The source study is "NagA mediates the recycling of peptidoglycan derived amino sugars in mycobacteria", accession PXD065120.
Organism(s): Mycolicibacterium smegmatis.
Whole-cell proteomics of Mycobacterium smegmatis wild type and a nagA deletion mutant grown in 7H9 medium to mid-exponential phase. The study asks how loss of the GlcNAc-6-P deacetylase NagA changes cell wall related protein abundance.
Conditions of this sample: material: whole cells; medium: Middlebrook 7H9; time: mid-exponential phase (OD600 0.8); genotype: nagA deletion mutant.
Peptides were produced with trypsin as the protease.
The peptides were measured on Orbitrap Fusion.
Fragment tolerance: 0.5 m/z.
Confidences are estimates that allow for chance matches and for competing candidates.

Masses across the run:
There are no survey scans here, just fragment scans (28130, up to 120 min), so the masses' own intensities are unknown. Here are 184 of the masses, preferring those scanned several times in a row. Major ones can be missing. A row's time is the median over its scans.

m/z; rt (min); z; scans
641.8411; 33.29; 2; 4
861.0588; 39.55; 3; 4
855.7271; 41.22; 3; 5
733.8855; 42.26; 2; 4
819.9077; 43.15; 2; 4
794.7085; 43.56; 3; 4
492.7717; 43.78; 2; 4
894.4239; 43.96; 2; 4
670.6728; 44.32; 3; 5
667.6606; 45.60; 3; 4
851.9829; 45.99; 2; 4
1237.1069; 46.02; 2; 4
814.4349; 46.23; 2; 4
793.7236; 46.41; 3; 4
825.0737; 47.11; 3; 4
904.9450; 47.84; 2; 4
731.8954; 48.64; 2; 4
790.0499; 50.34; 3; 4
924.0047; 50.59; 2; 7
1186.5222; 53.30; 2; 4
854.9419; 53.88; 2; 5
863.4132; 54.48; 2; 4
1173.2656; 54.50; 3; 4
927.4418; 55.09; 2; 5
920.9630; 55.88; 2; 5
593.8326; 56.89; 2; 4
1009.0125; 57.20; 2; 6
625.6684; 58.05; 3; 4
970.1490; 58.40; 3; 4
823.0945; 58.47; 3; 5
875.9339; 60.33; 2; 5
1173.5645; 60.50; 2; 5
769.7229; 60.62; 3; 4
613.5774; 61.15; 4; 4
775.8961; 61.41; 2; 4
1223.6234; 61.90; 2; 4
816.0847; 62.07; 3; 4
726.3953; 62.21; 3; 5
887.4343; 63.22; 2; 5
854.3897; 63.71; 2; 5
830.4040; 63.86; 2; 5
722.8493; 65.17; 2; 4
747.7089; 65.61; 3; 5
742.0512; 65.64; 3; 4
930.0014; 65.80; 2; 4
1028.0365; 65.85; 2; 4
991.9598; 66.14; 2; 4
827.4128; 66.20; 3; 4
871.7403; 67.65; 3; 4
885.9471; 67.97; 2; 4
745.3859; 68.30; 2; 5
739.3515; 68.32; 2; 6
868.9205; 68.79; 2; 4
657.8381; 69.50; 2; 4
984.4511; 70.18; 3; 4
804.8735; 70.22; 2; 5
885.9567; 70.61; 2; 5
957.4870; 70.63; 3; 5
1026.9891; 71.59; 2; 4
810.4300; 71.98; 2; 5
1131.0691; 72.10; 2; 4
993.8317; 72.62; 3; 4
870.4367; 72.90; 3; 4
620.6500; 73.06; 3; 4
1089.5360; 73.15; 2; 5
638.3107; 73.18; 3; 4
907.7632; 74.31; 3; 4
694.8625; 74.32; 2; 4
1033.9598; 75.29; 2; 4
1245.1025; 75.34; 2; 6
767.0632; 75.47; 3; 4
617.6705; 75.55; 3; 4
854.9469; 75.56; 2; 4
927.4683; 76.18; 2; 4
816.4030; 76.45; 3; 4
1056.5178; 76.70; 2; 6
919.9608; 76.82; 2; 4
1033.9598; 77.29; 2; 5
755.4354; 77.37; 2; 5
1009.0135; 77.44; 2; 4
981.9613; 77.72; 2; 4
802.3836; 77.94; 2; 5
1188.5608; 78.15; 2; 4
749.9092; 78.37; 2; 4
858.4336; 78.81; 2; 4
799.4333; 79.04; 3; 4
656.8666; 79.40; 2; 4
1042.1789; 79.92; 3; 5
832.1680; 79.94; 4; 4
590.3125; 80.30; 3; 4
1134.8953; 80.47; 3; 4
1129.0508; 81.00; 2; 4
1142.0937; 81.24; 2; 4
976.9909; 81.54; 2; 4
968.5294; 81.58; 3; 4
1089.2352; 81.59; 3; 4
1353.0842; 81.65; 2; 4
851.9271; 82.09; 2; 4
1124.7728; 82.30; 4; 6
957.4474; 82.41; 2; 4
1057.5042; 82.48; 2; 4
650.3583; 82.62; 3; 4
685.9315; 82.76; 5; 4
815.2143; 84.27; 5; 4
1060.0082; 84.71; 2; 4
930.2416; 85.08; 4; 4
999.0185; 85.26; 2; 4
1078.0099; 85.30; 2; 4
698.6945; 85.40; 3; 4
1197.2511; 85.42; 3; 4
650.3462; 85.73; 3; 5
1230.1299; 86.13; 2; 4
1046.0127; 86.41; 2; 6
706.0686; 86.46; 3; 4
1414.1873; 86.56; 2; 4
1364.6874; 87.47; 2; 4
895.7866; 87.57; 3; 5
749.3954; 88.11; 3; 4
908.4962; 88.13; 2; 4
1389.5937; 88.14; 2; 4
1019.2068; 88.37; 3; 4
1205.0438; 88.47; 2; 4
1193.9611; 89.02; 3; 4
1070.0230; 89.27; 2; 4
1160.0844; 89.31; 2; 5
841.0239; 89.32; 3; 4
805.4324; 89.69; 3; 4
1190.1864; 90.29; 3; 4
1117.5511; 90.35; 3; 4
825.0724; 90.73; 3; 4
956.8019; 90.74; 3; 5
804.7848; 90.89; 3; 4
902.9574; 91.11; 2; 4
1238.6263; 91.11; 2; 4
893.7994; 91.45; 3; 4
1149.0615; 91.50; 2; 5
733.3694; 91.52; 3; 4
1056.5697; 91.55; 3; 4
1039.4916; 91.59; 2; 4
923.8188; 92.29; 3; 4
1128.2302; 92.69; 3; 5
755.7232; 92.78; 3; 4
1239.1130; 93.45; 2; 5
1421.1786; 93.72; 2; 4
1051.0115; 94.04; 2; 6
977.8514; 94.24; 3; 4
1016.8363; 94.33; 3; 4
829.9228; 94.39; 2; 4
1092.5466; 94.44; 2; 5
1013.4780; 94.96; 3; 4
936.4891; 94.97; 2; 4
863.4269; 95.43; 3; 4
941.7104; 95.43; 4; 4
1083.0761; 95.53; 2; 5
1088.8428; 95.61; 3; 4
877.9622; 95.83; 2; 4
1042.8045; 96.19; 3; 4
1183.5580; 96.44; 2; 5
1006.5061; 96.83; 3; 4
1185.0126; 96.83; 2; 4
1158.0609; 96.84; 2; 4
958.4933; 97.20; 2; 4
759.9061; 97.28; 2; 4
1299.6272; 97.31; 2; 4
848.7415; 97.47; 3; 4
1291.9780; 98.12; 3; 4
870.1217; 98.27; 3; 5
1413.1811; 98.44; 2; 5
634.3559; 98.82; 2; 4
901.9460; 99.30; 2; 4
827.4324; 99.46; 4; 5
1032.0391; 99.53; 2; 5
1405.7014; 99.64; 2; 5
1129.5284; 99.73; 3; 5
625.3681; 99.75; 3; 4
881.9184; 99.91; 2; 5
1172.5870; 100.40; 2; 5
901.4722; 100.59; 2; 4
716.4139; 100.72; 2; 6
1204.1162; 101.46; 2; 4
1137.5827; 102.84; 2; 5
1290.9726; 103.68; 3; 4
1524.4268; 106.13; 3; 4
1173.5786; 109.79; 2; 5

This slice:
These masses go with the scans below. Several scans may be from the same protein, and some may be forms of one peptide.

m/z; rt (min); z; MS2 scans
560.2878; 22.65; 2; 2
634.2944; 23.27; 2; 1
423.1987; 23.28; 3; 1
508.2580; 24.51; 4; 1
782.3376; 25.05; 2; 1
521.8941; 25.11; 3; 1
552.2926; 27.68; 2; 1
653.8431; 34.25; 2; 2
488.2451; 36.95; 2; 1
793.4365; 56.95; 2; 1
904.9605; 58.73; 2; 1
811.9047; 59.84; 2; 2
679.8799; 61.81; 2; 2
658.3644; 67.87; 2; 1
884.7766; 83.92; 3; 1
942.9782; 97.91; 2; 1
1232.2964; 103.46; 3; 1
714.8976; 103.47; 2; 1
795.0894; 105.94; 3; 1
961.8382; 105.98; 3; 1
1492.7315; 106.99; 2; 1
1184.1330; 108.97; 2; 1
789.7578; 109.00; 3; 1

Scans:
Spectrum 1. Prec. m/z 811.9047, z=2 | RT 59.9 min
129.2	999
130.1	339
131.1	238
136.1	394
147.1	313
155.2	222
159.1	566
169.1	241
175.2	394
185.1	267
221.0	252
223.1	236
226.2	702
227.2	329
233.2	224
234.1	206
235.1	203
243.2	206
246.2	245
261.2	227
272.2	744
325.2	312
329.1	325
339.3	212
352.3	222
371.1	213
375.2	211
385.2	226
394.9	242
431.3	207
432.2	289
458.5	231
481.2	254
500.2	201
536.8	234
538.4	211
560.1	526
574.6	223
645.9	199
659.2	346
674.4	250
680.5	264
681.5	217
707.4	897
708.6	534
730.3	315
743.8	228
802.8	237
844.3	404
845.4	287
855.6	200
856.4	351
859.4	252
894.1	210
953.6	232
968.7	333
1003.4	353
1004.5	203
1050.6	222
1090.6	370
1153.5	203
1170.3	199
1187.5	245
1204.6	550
Candidate: SALFNSGSEAVENAVK
Certainty: 99%
Competing matches: none
Fragment assignments:
147.1: y1+
246.2: y2+
431.3: y4+
560.1: y5+
659.2: y6+
730.3: y7+
859.4: y8+
1003.4: y10+
1090.6: y11+
1204.6: y12+
159.1: b2+
272.2: b3+
129.2: y1-H2O+
1187.5: y12-NH3+
802.8: prec-H2O++
1004.5: y10+ iso1

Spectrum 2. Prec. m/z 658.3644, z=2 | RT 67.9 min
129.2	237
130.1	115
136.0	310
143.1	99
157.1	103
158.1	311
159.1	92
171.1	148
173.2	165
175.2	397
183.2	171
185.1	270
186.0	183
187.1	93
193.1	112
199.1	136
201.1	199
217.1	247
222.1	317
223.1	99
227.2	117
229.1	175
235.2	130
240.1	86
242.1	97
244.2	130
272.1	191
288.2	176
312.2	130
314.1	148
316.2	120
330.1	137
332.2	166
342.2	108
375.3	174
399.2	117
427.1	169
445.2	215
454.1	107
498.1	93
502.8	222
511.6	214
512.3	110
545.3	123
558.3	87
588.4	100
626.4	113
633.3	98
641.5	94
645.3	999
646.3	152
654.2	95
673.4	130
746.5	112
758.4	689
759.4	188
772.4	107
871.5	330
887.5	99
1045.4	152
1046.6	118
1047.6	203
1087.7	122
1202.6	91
Candidate: LDSELIGNVSIR
Certainty: 99%
Competing matches: none
Fragment assignments:
175.2: y1+
375.3: y3+
588.4: y5+
645.3: y6+
758.4: y7+
871.5: y8+
1087.7: y10+
1202.6: y11+
229.1: b2+
316.2: b3+
445.2: b4+
558.3: b5+
157.1: y1-H2O+
158.1: y1-NH3+
427.1: b4-H2O+
201.1: a2+
288.2: y2+ or a3+
646.3: y6+ iso1
759.4: y7+ iso1

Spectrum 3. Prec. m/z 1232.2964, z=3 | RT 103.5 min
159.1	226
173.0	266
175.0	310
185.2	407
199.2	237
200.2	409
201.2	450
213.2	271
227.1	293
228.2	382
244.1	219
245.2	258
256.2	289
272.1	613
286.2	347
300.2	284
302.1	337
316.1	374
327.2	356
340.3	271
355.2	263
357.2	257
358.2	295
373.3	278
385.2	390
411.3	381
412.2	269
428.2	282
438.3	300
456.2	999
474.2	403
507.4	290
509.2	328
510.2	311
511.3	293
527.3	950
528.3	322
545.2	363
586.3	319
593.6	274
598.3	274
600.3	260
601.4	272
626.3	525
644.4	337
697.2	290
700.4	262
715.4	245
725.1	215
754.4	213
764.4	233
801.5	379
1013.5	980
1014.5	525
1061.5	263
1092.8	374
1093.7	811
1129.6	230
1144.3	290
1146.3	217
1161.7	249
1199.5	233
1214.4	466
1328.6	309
Candidate: TATAEAVAGDIVAVAGIPEIM(ox)IGDTLADPDHAHALPR
Certainty: 90%
Competing matches: none
Fragment assignments:
175.0: y1+
272.1: y2+
385.2: y3+
456.2: y4+
801.5: y7+
1013.5: y9+
507.4: y9++
1199.5: y11+
600.3: y11++
1092.8: y20++
173.0: b2+
474.2: b5+
545.2: b6+
644.4: b7+
715.4: b8+
358.2: b8++
438.3: y4-H2O+
256.2: b3-H2O+
327.2: b4-H2O+
626.3: b7-H2O+
754.4: b9-H2O+
1014.5: y9+ iso1

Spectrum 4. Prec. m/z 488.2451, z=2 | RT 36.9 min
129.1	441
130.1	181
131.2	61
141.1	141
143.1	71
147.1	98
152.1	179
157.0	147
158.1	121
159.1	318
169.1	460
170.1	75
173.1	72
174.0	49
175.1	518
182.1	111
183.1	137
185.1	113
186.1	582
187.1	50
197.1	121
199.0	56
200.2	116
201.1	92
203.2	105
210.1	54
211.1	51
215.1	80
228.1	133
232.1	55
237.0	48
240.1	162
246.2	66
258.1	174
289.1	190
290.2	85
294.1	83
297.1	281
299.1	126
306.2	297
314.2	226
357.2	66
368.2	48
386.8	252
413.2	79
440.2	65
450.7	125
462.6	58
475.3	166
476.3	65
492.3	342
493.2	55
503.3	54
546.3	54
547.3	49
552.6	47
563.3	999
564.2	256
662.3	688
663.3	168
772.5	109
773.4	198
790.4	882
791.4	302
Candidate: GQQVAWMR
Certainty: 99%
Competing matches: none
Fragment assignments:
175.1: y1+
306.2: y2+
492.3: y3+
563.3: y4+
662.3: y5+
790.4: y6+
186.1: b2+
314.2: b3+
413.2: b4+
475.3: y3-NH3+
546.3: y4-NH3+
169.1: b2-NH3+
297.1: b3-NH3+
773.4: y6-NH3+ or a7+
159.1: W immonium
476.3: y3-NH3+ iso1
493.2: y3+ iso1
564.2: y4+ iso1
663.3: y5+ iso1
791.4: y6+ iso1

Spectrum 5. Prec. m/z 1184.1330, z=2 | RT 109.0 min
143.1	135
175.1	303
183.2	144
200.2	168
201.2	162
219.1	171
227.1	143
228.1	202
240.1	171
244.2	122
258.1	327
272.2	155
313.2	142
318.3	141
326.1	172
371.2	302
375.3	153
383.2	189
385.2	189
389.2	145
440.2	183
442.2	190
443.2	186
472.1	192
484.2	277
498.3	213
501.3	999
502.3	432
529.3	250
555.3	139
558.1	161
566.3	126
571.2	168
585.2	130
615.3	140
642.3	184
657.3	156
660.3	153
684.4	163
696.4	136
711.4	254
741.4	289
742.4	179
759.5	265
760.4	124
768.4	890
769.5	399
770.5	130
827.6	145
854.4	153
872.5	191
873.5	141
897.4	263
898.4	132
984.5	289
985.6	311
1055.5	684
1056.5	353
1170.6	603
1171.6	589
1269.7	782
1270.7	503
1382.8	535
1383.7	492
Candidate: GLSMVDGVLLLVDASEGPLPQTR
Certainty: 99%
Competing matches: none
Fragment assignments:
175.1: y1+
501.3: y4+
711.4: y6+
768.4: y7+
897.4: y8+
984.5: y9+
1055.5: y10+
1170.6: y11+
1269.7: y12+
1382.8: y13+
258.1: b3+
389.2: b4+
660.3: b7+
759.5: b8+
872.5: b9+
985.6: b10+
484.2: y4-NH3+
240.1: b3-H2O+
371.2: b4-H2O+
585.2: b6-H2O+
642.3: b7-H2O+
741.4: b8-H2O+
854.4: b9-H2O+
143.1: a2+
502.3: y4+ iso1
742.4: b8-H2O+ iso1
760.4: b8+ iso1
769.5: y7+ iso1
898.4: y8+ iso1
1056.5: y10+ iso1
1270.7: y12+ iso1

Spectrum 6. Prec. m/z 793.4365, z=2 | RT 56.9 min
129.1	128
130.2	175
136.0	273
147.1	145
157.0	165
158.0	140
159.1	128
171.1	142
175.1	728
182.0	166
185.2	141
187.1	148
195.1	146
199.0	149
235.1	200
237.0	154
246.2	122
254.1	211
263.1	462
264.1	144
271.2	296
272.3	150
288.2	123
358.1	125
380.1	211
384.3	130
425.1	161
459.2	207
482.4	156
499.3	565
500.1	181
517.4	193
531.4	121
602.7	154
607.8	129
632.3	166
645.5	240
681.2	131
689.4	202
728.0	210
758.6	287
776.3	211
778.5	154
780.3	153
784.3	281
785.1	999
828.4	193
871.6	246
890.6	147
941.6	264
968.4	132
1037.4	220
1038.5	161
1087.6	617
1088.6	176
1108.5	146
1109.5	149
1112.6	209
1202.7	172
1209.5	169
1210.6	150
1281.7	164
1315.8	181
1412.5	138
Against scan 2, the neutral mass is about 270.14 Da heavier. The peaks in common include that scan's y1+, y6+, y7+, y8+, y10+ and y11+. Shifted by that mass: that scan's b2+ to 499.3 (b4+ here), b5+ to 828.4 (b7+ here).
Candidate: NRLDSELIGNVSIR
Certainty: 99%
Competing matches: none
Fragment assignments:
175.1: y1+
288.2: y2+
645.5: y6+
758.6: y7+
871.6: y8+
1087.6: y10+
1202.7: y11+
1315.8: y12+
271.2: b2+
384.3: b3+
499.3: b4+
828.4: b7+
941.6: b8+
1112.6: b10+
254.1: b2-NH3+
1281.7: b12-NH3+
500.1: b4+ iso1
1088.6: y10+ iso1

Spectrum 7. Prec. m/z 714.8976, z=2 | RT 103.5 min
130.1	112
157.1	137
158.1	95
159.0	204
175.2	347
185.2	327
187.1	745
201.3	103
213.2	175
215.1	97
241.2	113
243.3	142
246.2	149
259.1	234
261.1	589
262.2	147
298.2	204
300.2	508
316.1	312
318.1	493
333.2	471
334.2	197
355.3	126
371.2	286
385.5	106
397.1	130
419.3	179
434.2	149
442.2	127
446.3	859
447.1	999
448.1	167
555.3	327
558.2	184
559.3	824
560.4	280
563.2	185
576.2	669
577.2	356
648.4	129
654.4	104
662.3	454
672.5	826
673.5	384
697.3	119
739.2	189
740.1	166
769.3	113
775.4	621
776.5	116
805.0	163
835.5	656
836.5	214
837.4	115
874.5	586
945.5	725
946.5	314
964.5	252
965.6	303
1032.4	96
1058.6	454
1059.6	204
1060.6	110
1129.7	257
Candidate: GELALAVLVEQMR
Certainty: 99%
Competing matches: none
Fragment assignments:
175.2: y1+
434.2: y3+
563.2: y4+
662.3: y5+
775.4: y6+
874.5: y7+
945.5: y8+
1058.6: y9+
1129.7: y10+
187.1: b2+
300.2: b3+
371.2: b4+
555.3: b6+
654.4: b7+
157.1: y1-H2O+
159.0: a2+
776.5: y6+ iso1
946.5: y8+ iso1
1059.6: y9+ iso1

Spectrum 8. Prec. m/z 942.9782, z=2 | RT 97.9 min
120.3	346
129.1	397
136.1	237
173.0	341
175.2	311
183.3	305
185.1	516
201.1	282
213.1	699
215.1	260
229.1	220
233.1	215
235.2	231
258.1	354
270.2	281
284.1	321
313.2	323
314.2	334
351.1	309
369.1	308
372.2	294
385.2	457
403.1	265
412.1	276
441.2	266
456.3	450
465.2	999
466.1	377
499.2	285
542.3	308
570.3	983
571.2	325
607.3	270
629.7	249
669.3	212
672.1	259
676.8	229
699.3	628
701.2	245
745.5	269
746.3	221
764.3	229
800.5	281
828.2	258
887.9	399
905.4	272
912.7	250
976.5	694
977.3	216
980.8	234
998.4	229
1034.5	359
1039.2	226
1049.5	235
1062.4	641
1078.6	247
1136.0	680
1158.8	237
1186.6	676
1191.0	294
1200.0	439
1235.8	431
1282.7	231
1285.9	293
Candidate: VLGDVAVNHAPLPDSSFF
Certainty: 90%
Competing matches: none
Fragment assignments:
313.2: y2+
699.3: y6+
213.1: b2+
270.2: b3+
385.2: b4+
905.4: b9+
976.5: b10+
1186.6: b12+
607.3: y11-H2O++
185.1: a2+

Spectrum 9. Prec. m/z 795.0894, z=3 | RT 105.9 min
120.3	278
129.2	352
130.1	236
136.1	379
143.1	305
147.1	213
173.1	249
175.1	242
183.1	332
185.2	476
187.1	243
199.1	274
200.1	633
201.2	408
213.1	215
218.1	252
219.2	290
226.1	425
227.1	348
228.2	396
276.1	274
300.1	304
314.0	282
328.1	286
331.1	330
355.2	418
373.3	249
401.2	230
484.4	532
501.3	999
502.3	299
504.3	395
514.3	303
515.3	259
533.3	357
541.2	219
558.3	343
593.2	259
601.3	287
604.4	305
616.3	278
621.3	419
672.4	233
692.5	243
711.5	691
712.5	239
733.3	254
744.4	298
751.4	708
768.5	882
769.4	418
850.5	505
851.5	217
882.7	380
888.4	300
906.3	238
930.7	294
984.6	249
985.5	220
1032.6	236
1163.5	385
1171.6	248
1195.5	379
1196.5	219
Compared with scan 5, the neutral mass is about 15.99 Da heavier. Recurring here: scan 5's y1+, y4+, y6+, y7+ and y9+. Shifted by that mass: scan 5's b9+ to 888.4.
Candidate: GLSM(ox)VDGVLLLVDASEGPLPQTR
Certainty: 90%
Competing matches: none
Fragment assignments:
175.1: y1+
276.1: y2+
501.3: y4+
711.5: y6+
768.5: y7+
984.6: y9+
1163.5: y22++
504.3: b5+
888.4: b9+
558.3: b11++
744.4: b15++
601.3: b6-H2O+
143.1: a2+
502.3: y4+ iso1
712.5: y6+ iso1
769.4: y7+ iso1

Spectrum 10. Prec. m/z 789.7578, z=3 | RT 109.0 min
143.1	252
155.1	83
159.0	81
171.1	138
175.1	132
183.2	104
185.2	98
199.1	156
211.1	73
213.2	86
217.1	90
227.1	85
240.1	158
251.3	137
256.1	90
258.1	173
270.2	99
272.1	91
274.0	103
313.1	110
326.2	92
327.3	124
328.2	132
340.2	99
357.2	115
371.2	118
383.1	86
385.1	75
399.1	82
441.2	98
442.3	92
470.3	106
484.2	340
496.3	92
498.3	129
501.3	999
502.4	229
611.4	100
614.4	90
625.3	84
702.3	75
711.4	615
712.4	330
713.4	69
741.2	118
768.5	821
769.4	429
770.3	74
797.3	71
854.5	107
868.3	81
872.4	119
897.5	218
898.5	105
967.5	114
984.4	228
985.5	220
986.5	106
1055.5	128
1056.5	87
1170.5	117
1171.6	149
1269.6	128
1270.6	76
Same neutral mass as scan 5, at another charge and at about the same time. The peaks in common include scan 5's y1+, y4+, y6+, y7+, y8+, y9+, y11+ and y12+.
Candidate: GLSMVDGVLLLVDASEGPLPQTR
Certainty: 99%
Competing matches: none
Fragment assignments:
175.1: y1+
501.3: y4+
251.3: y4++
614.4: y5+
711.4: y6+
768.5: y7+
385.1: y7++
897.5: y8+
984.4: y9+
1170.5: y11+
1269.6: y12+
171.1: b2+
258.1: b3+
872.4: b9+
240.1: b3-H2O+
371.2: b4-H2O+
143.1: a2+
854.5: y16++ or b9-H2O+
967.5: b10-H2O+ or y9-NH3+
1055.5: y10+ or y20++
502.4: y4+ iso1
712.4: y6+ iso1
769.4: y7+ iso1
898.5: y8+ iso1
1270.6: y12+ iso1

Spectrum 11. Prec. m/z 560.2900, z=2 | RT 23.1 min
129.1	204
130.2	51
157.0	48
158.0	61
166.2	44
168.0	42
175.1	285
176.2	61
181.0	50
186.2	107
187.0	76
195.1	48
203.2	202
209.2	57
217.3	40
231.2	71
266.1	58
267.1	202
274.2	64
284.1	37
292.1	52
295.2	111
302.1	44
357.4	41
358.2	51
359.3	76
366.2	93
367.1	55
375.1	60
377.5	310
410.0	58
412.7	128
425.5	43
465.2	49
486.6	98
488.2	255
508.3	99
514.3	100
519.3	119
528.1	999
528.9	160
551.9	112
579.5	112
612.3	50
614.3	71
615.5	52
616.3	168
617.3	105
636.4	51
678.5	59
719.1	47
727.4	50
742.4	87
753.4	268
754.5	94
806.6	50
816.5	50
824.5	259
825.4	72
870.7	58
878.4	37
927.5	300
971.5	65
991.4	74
Candidate: KGQQVAWM(ox)R
Certainty: 99%
Competing matches: none
Fragment assignments:
175.1: y1+
508.3: y3+
579.5: y4+
678.5: y5+
806.6: y6+
991.4: y8+
186.2: b2+
612.3: b6+
927.5: b8-H2O+

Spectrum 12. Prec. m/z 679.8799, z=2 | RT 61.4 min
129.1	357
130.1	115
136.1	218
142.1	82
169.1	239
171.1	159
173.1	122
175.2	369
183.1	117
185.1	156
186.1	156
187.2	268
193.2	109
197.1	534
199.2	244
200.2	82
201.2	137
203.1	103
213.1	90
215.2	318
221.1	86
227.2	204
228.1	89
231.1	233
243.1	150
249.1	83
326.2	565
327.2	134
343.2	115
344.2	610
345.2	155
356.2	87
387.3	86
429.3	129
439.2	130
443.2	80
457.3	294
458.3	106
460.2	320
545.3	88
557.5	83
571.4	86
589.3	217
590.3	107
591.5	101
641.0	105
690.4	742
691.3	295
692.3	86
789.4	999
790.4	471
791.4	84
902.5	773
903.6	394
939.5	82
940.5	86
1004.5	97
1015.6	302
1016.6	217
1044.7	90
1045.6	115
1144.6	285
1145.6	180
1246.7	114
Candidate: ITELLVTEGVER
Certainty: 99%
Competing matches: none
Fragment assignments:
175.2: y1+
460.2: y4+
589.3: y5+
690.4: y6+
789.4: y7+
902.5: y8+
1015.6: y9+
1144.6: y10+
215.2: b2+
344.2: b3+
457.3: b4+
443.2: y4-NH3+
197.1: b2-H2O+
326.2: b3-H2O+
439.2: b4-H2O+
187.2: a2+
429.3: a4+
458.3: b4+ iso1
590.3: y5+ iso1
691.3: y6+ iso1
790.4: y7+ iso1
903.6: y8+ iso1
1016.6: y9+ iso1
1145.6: y10+ iso1

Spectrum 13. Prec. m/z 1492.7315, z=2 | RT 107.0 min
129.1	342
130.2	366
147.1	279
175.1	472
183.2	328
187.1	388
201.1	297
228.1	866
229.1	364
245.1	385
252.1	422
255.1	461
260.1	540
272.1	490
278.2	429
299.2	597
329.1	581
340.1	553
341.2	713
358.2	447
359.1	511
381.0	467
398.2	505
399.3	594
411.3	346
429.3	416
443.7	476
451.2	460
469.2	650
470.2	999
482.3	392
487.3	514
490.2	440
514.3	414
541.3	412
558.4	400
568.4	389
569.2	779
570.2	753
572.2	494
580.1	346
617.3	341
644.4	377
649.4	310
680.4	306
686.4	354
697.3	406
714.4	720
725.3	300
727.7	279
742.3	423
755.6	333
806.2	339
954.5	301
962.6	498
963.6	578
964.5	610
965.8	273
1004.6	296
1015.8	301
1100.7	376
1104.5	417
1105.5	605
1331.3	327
Candidate: AGVASTVQPADGEVPEGDNLDPLFDVLMK
Certainty: 90%
Competing matches: none
Fragment assignments:
147.1: y1+
278.2: y2+
490.2: y4+
962.6: y8+
965.8: y17++
228.1: b3+
299.2: b4+
487.3: b6+
714.4: b8+
260.1: y2-H2O+
469.2: b6-H2O+
129.1: b2+ or y1-H2O+

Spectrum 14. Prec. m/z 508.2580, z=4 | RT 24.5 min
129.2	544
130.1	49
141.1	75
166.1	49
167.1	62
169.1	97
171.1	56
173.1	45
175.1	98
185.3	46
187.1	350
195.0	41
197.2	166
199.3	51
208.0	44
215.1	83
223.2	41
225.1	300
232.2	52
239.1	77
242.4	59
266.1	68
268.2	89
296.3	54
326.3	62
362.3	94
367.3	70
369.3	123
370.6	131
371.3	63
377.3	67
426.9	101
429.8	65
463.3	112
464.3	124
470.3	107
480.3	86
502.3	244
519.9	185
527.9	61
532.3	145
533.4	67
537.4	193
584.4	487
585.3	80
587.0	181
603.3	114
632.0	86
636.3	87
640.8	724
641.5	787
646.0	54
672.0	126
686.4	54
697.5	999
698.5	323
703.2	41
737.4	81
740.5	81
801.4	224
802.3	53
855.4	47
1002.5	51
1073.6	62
Candidate: SHTHKPAVVAFDHAYHGR
Certainty: 99%
Competing matches: none
Fragment assignments:
175.1: y1+
232.2: y2+
369.3: y3+
185.3: y3++
532.3: y4+
603.3: y5+
740.5: y6+
855.4: y7+
1002.5: y8+
1073.6: y9+
537.4: y9++
587.0: y10++
636.3: y11++
672.0: y12++
225.1: b2+
326.3: b3+
463.3: b4+
296.3: b5++
429.8: b8++
646.0: b12++
215.1: y2-NH3+
470.3: b9-H2O++
197.2: a2+
533.4: y4+ iso1

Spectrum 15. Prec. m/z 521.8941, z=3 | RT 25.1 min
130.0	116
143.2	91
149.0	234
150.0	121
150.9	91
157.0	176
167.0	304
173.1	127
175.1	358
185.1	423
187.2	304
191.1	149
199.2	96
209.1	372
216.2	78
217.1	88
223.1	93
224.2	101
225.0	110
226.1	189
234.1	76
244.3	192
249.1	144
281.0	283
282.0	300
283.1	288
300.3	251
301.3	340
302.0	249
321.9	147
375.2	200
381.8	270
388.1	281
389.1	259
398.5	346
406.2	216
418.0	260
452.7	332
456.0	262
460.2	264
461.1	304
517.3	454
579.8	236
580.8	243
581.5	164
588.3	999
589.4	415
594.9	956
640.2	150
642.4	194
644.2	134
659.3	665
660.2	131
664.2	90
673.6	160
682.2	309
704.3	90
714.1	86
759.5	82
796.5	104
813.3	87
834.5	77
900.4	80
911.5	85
Candidate: M(ox)EEM(ox)TNHAAGWVR
Certainty: 99%
Competing matches: none
Fragment assignments:
175.1: y1+
460.2: y3+
517.3: y4+
588.3: y5+
659.3: y6+
796.5: y7+
398.5: y7++
456.0: y8++
579.8: y10++
644.2: y11++
406.2: b3+
388.1: b3-H2O+
249.1: a2+
589.4: y5+ iso1
660.2: y6+ iso1

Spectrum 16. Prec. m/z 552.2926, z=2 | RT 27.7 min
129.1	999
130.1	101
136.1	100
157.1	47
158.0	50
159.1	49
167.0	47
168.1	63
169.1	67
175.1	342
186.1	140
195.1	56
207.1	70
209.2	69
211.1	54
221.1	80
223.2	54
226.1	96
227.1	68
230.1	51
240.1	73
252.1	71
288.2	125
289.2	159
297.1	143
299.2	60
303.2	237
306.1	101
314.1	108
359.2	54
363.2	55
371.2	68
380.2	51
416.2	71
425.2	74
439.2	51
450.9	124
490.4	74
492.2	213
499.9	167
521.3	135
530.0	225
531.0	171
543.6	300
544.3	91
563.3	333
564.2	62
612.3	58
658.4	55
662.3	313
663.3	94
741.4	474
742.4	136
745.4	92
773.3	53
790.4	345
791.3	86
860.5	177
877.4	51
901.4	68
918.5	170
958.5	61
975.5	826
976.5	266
Compared with scan 11, this peptide measures about 15.99 Da lighter. Shared peaks include that scan's b2+, b6+ and y1+. Moved by the same mass: scan 11's y3+ to 492.2, y4+ to 563.3, y5+ to 662.3, y6+ to 790.4, y8+ to 975.5.
Candidate: KGQQVAWMR
Certainty: 99%
Competing matches: none
Fragment assignments:
175.1: y1+
306.1: y2+
492.2: y3+
563.3: y4+
662.3: y5+
790.4: y6+
918.5: y7+
975.5: y8+
186.1: b2+
314.1: b3+
612.3: b6+
157.1: y1-H2O+
288.2: y2-H2O+
773.3: y6-NH3+
958.5: y8-NH3+
168.1: b2-H2O+
169.1: b2-NH3+
297.1: b3-NH3+
425.2: b4-NH3+
543.6: prec-H2O++
159.1: W immonium
564.2: y4+ iso1
663.3: y5+ iso1
791.3: y6+ iso1
976.5: y8+ iso1

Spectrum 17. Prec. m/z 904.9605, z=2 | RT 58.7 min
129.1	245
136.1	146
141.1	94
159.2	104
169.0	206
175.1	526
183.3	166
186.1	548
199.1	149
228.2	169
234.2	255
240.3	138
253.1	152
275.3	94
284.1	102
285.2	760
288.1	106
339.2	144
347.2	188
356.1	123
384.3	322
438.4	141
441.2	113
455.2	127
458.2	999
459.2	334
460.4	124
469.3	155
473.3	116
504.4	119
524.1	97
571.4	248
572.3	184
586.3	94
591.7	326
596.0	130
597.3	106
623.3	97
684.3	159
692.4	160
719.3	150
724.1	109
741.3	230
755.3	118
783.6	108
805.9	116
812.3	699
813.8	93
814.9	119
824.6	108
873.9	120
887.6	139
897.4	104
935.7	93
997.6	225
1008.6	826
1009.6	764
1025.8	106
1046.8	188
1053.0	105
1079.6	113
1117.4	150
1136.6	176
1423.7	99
Candidate: VSAQGDDGAPVGAIIPADR
Certainty: 99%
Competing matches: none
Fragment assignments:
175.1: y1+
458.2: y4+
571.4: y5+
684.3: y6+
755.3: y7+
812.3: y8+
1008.6: y10+
1079.6: y11+
1136.6: y12+
1423.7: y15+
997.6: b11+
441.2: y4-NH3+
169.0: b2-H2O+
240.3: b3-H2O+
159.2: a2+
459.2: y4+ iso1

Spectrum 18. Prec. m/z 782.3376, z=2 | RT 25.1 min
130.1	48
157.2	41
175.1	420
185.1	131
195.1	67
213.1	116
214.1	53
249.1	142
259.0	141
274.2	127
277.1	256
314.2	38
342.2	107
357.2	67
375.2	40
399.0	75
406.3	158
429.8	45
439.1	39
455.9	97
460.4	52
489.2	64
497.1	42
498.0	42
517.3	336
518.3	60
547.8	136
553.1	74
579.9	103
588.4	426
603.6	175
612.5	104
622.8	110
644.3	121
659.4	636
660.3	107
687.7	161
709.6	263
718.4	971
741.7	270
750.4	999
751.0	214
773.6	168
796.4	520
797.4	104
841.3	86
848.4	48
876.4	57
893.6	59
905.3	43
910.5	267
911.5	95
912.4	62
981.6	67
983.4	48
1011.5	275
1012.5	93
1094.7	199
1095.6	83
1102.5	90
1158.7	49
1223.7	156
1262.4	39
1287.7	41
Same neutral mass as scan 15, at another charge and at about the same time. Recurring here: that scan's y4+, y5+, y6+, y7+, y7++, y8++, y10++ and y11++.
Candidate: M(ox)EEM(ox)TNHAAGWVR
Certainty: 99%
Competing matches: none
Fragment assignments:
175.1: y1+
274.2: y2+
460.4: y3+
517.3: y4+
588.4: y5+
659.4: y6+
796.4: y7+
399.0: y7++
910.5: y8+
455.9: y8++
1011.5: y9+
579.9: y10++
1287.7: y11+
644.3: y11++
277.1: b2+
406.3: b3+
553.1: b4+
905.3: b7+
157.2: y1-H2O+
893.6: y8-NH3+
259.0: b2-H2O+
249.1: a2+
1262.4: a11+
773.6: prec-H2O++
518.3: y4+ iso1
660.3: y6+ iso1
797.4: y7+ iso1
911.5: y8+ iso1
1012.5: y9+ iso1

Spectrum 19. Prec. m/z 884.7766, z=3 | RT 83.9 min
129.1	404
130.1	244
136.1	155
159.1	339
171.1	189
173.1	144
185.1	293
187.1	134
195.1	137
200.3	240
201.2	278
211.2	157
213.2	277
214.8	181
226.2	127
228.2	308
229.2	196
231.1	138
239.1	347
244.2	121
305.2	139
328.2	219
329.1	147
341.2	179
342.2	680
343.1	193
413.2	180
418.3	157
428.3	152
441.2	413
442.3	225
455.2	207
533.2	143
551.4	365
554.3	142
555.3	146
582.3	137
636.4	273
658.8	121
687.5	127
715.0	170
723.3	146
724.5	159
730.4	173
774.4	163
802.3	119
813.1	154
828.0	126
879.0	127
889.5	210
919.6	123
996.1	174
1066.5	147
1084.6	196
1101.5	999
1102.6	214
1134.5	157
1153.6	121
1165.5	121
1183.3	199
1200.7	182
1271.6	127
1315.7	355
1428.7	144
Candidate: HTGSGTTVLDDVVVHDDELFPLGTK
Certainty: 90%
Competing matches: none
Fragment assignments:
305.2: y3+
418.3: y4+
1134.5: y10+
1271.6: y11+
636.4: y11++
239.1: b2+
1084.6: b11+
996.1: b19++
129.1: y1-H2O+
231.1: y2-NH3+
723.3: b8-H2O+
1066.5: b11-H2O+
211.2: a2+
1165.5: b12-H2O+ or b22-H2O++
879.0: prec-H2O+++

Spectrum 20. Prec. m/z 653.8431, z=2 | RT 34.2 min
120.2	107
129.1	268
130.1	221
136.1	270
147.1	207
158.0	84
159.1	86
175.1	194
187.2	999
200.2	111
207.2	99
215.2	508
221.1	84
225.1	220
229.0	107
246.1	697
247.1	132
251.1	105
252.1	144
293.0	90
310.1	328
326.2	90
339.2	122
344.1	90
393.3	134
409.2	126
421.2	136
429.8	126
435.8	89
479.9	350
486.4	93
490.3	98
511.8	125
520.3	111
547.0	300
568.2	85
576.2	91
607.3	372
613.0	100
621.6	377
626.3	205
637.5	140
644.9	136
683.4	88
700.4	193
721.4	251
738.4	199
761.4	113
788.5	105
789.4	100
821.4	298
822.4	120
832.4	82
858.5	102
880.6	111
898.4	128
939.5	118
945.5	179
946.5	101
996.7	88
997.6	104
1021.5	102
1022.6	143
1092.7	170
Candidate: TLFSHNPTVYK
Certainty: 99%
Competing matches: none
Fragment assignments:
147.1: y1+
310.1: y2+
409.2: y3+
607.3: y5+
721.4: y6+
858.5: y7+
429.8: y7++
945.5: y8+
1092.7: y9+
547.0: y9++
215.2: b2+
700.4: b6+
898.4: b8+
997.6: b9+
129.1: y1-H2O+
568.2: b5-H2O+
683.4: b6-NH3+
187.2: a2+
644.9: prec-H2O++
136.1: Y immonium
946.5: y8+ iso1

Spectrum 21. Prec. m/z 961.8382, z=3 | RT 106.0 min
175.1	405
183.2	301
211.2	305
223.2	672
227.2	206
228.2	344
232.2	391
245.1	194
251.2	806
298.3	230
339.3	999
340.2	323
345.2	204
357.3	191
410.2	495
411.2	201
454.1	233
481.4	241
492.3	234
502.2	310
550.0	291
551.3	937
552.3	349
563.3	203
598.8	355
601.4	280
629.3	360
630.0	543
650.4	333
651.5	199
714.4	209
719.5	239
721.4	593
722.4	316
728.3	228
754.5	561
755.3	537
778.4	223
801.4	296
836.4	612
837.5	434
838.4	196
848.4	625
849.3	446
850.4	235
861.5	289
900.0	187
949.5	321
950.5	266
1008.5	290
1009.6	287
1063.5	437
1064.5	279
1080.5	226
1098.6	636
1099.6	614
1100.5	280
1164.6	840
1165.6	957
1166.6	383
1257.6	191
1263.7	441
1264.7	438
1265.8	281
Candidate: HIPPPSGDPEAPLQALVTNLDASAFLGR
Certainty: 99%
Competing matches: none
Fragment assignments:
175.1: y1+
232.2: y2+
345.2: y3+
492.3: y4+
563.3: y5+
650.4: y6+
721.4: y7+
836.4: y8+
949.5: y9+
1063.5: y10+
1164.6: y11+
1263.7: y12+
251.2: b2+
629.3: b6+
801.4: b8+
1098.6: b11+
550.0: b11++
598.8: b12++
754.5: b15++
1080.5: b11-H2O+
223.2: a2+
601.4: a6+
722.4: y7+ iso1
1064.5: y10+ iso1
1264.7: y12+ iso1

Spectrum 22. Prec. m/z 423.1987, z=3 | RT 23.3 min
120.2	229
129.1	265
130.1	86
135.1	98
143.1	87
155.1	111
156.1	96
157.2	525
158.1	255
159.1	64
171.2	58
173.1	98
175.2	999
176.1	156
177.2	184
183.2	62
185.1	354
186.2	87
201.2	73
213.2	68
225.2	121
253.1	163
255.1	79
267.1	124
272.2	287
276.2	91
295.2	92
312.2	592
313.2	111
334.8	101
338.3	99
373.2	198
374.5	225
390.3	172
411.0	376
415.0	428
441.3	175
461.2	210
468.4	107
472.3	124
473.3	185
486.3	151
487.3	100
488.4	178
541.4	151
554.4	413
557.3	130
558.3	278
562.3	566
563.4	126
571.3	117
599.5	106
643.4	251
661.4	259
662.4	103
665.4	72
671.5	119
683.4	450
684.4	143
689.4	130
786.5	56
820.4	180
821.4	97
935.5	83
Candidate: AGGFDHELEHR
Certainty: 99%
Competing matches: none
Fragment assignments:
175.2: y1+
312.2: y2+
441.3: y3+
554.4: y4+
683.4: y5+
820.4: y6+
411.0: y6++
935.5: y7+
468.4: y7++
129.1: b2+
157.2: y1-H2O+
295.2: y2-NH3+
665.4: y5-H2O+
120.2: F immonium
684.4: y5+ iso1
821.4: y6+ iso1

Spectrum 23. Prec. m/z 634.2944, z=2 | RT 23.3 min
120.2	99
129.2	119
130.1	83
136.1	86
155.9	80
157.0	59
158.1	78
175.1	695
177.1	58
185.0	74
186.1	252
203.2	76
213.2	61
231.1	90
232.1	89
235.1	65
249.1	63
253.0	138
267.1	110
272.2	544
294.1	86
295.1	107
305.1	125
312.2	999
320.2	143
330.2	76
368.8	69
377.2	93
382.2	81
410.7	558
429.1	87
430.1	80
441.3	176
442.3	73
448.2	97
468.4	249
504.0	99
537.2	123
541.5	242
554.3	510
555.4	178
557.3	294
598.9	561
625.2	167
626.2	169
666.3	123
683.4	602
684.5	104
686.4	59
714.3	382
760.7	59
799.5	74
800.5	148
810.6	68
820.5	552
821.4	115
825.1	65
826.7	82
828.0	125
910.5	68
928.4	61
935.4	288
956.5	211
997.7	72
The same neutral mass as scan 22, in a different charge state and at about the same time. The peaks in common include scan 22's y2+, y3+, y4+, y5+, y6+, y6++, y7+ and y7++.
Candidate: AGGFDHELEHR
Certainty: 99%
Competing matches: none
Fragment assignments:
175.1: y1+
312.2: y2+
441.3: y3+
554.3: y4+
683.4: y5+
820.5: y6+
410.7: y6++
935.4: y7+
468.4: y7++
598.9: y10++
129.2: b2+
186.1: b3+
448.2: b5+
714.3: b7+
956.5: b9+
294.1: y2-H2O+
295.1: y2-NH3+
537.2: y4-NH3+
666.3: y5-NH3+
305.1: a4+
686.4: a7+
799.5: a8+
928.4: a9+
625.2: prec-H2O++
120.2: F immonium
442.3: y3+ iso1
555.4: y4+ iso1
684.5: y5+ iso1
821.4: y6+ iso1

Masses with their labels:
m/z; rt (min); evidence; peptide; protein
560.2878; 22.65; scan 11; KGQQVAWM(ox)R; typA
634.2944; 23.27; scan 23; AGGFDHELEHR; Acyl-CoA dehydrogenase (I7FLM8)
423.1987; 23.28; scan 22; AGGFDHELEHR; Acyl-CoA dehydrogenase (I7FLM8)
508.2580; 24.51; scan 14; SHTHKPAVVAFDHAYHGR; gabT
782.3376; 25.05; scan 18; M(ox)EEM(ox)TNHAAGWVR; typA
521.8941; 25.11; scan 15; M(ox)EEM(ox)TNHAAGWVR; typA
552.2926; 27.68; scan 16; KGQQVAWMR; typA
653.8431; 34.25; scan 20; TLFSHNPTVYK; Acyl-CoA dehydrogenase (I7FLM8)
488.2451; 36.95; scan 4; GQQVAWMR; typA
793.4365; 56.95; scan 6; NRLDSELIGNVSIR; typA
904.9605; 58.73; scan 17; VSAQGDDGAPVGAIIPADR; Acyl-CoA dehydrogenase (I7FLM8)
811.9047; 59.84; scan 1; SALFNSGSEAVENAVK; gabT
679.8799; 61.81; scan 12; ITELLVTEGVER; typA
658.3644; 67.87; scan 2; LDSELIGNVSIR; typA
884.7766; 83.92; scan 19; HTGSGTTVLDDVVVHDDELFPLGTK; Acyl-CoA dehydrogenase (I7FLM8)
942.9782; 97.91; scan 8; VLGDVAVNHAPLPDSSFF; Acyl-CoA dehydrogenase (I7FLM8)
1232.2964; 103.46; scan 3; TATAEAVAGDIVAVAGIPEIM(ox)IGDTLADPDHAHALPR; typA
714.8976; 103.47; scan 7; GELALAVLVEQMR; typA
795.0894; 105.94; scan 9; GLSM(ox)VDGVLLLVDASEGPLPQTR; typA
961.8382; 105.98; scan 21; HIPPPSGDPEAPLQALVTNLDASAFLGR; typA
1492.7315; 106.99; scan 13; AGVASTVQPADGEVPEGDNLDPLFDVLMK; typA
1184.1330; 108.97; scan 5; GLSMVDGVLLLVDASEGPLPQTR; typA
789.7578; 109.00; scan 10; GLSMVDGVLLLVDASEGPLPQTR; typA

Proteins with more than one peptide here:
- Scans 1 and 14: 2 peptides of 4-aminobutyrate aminotransferase (gabT, I7GA14). These scans cover residues 120-135 and 139-156 of its 446 residues.
- Scans 2, 3, 4, 5, 6, 7, 9, 10, 11, 12, 13, 15, 16, 18 and 21: 11 peptides of Large ribosomal subunit assembly factor BipA (typA, I7G6X1). These scans cover residues 96-118, 186-242, 255-263, 276-324, 359-372, 388-400 and 452-464 of its 633 residues.
- Scans 8, 17, 19, 20, 22 and 23: 5 peptides of Acyl-CoA dehydrogenase (MSMEI_3175, I7FLM8). These scans cover residues 172-190, 206-230, 319-329, 376-386 and 389-406 of its 406 residues.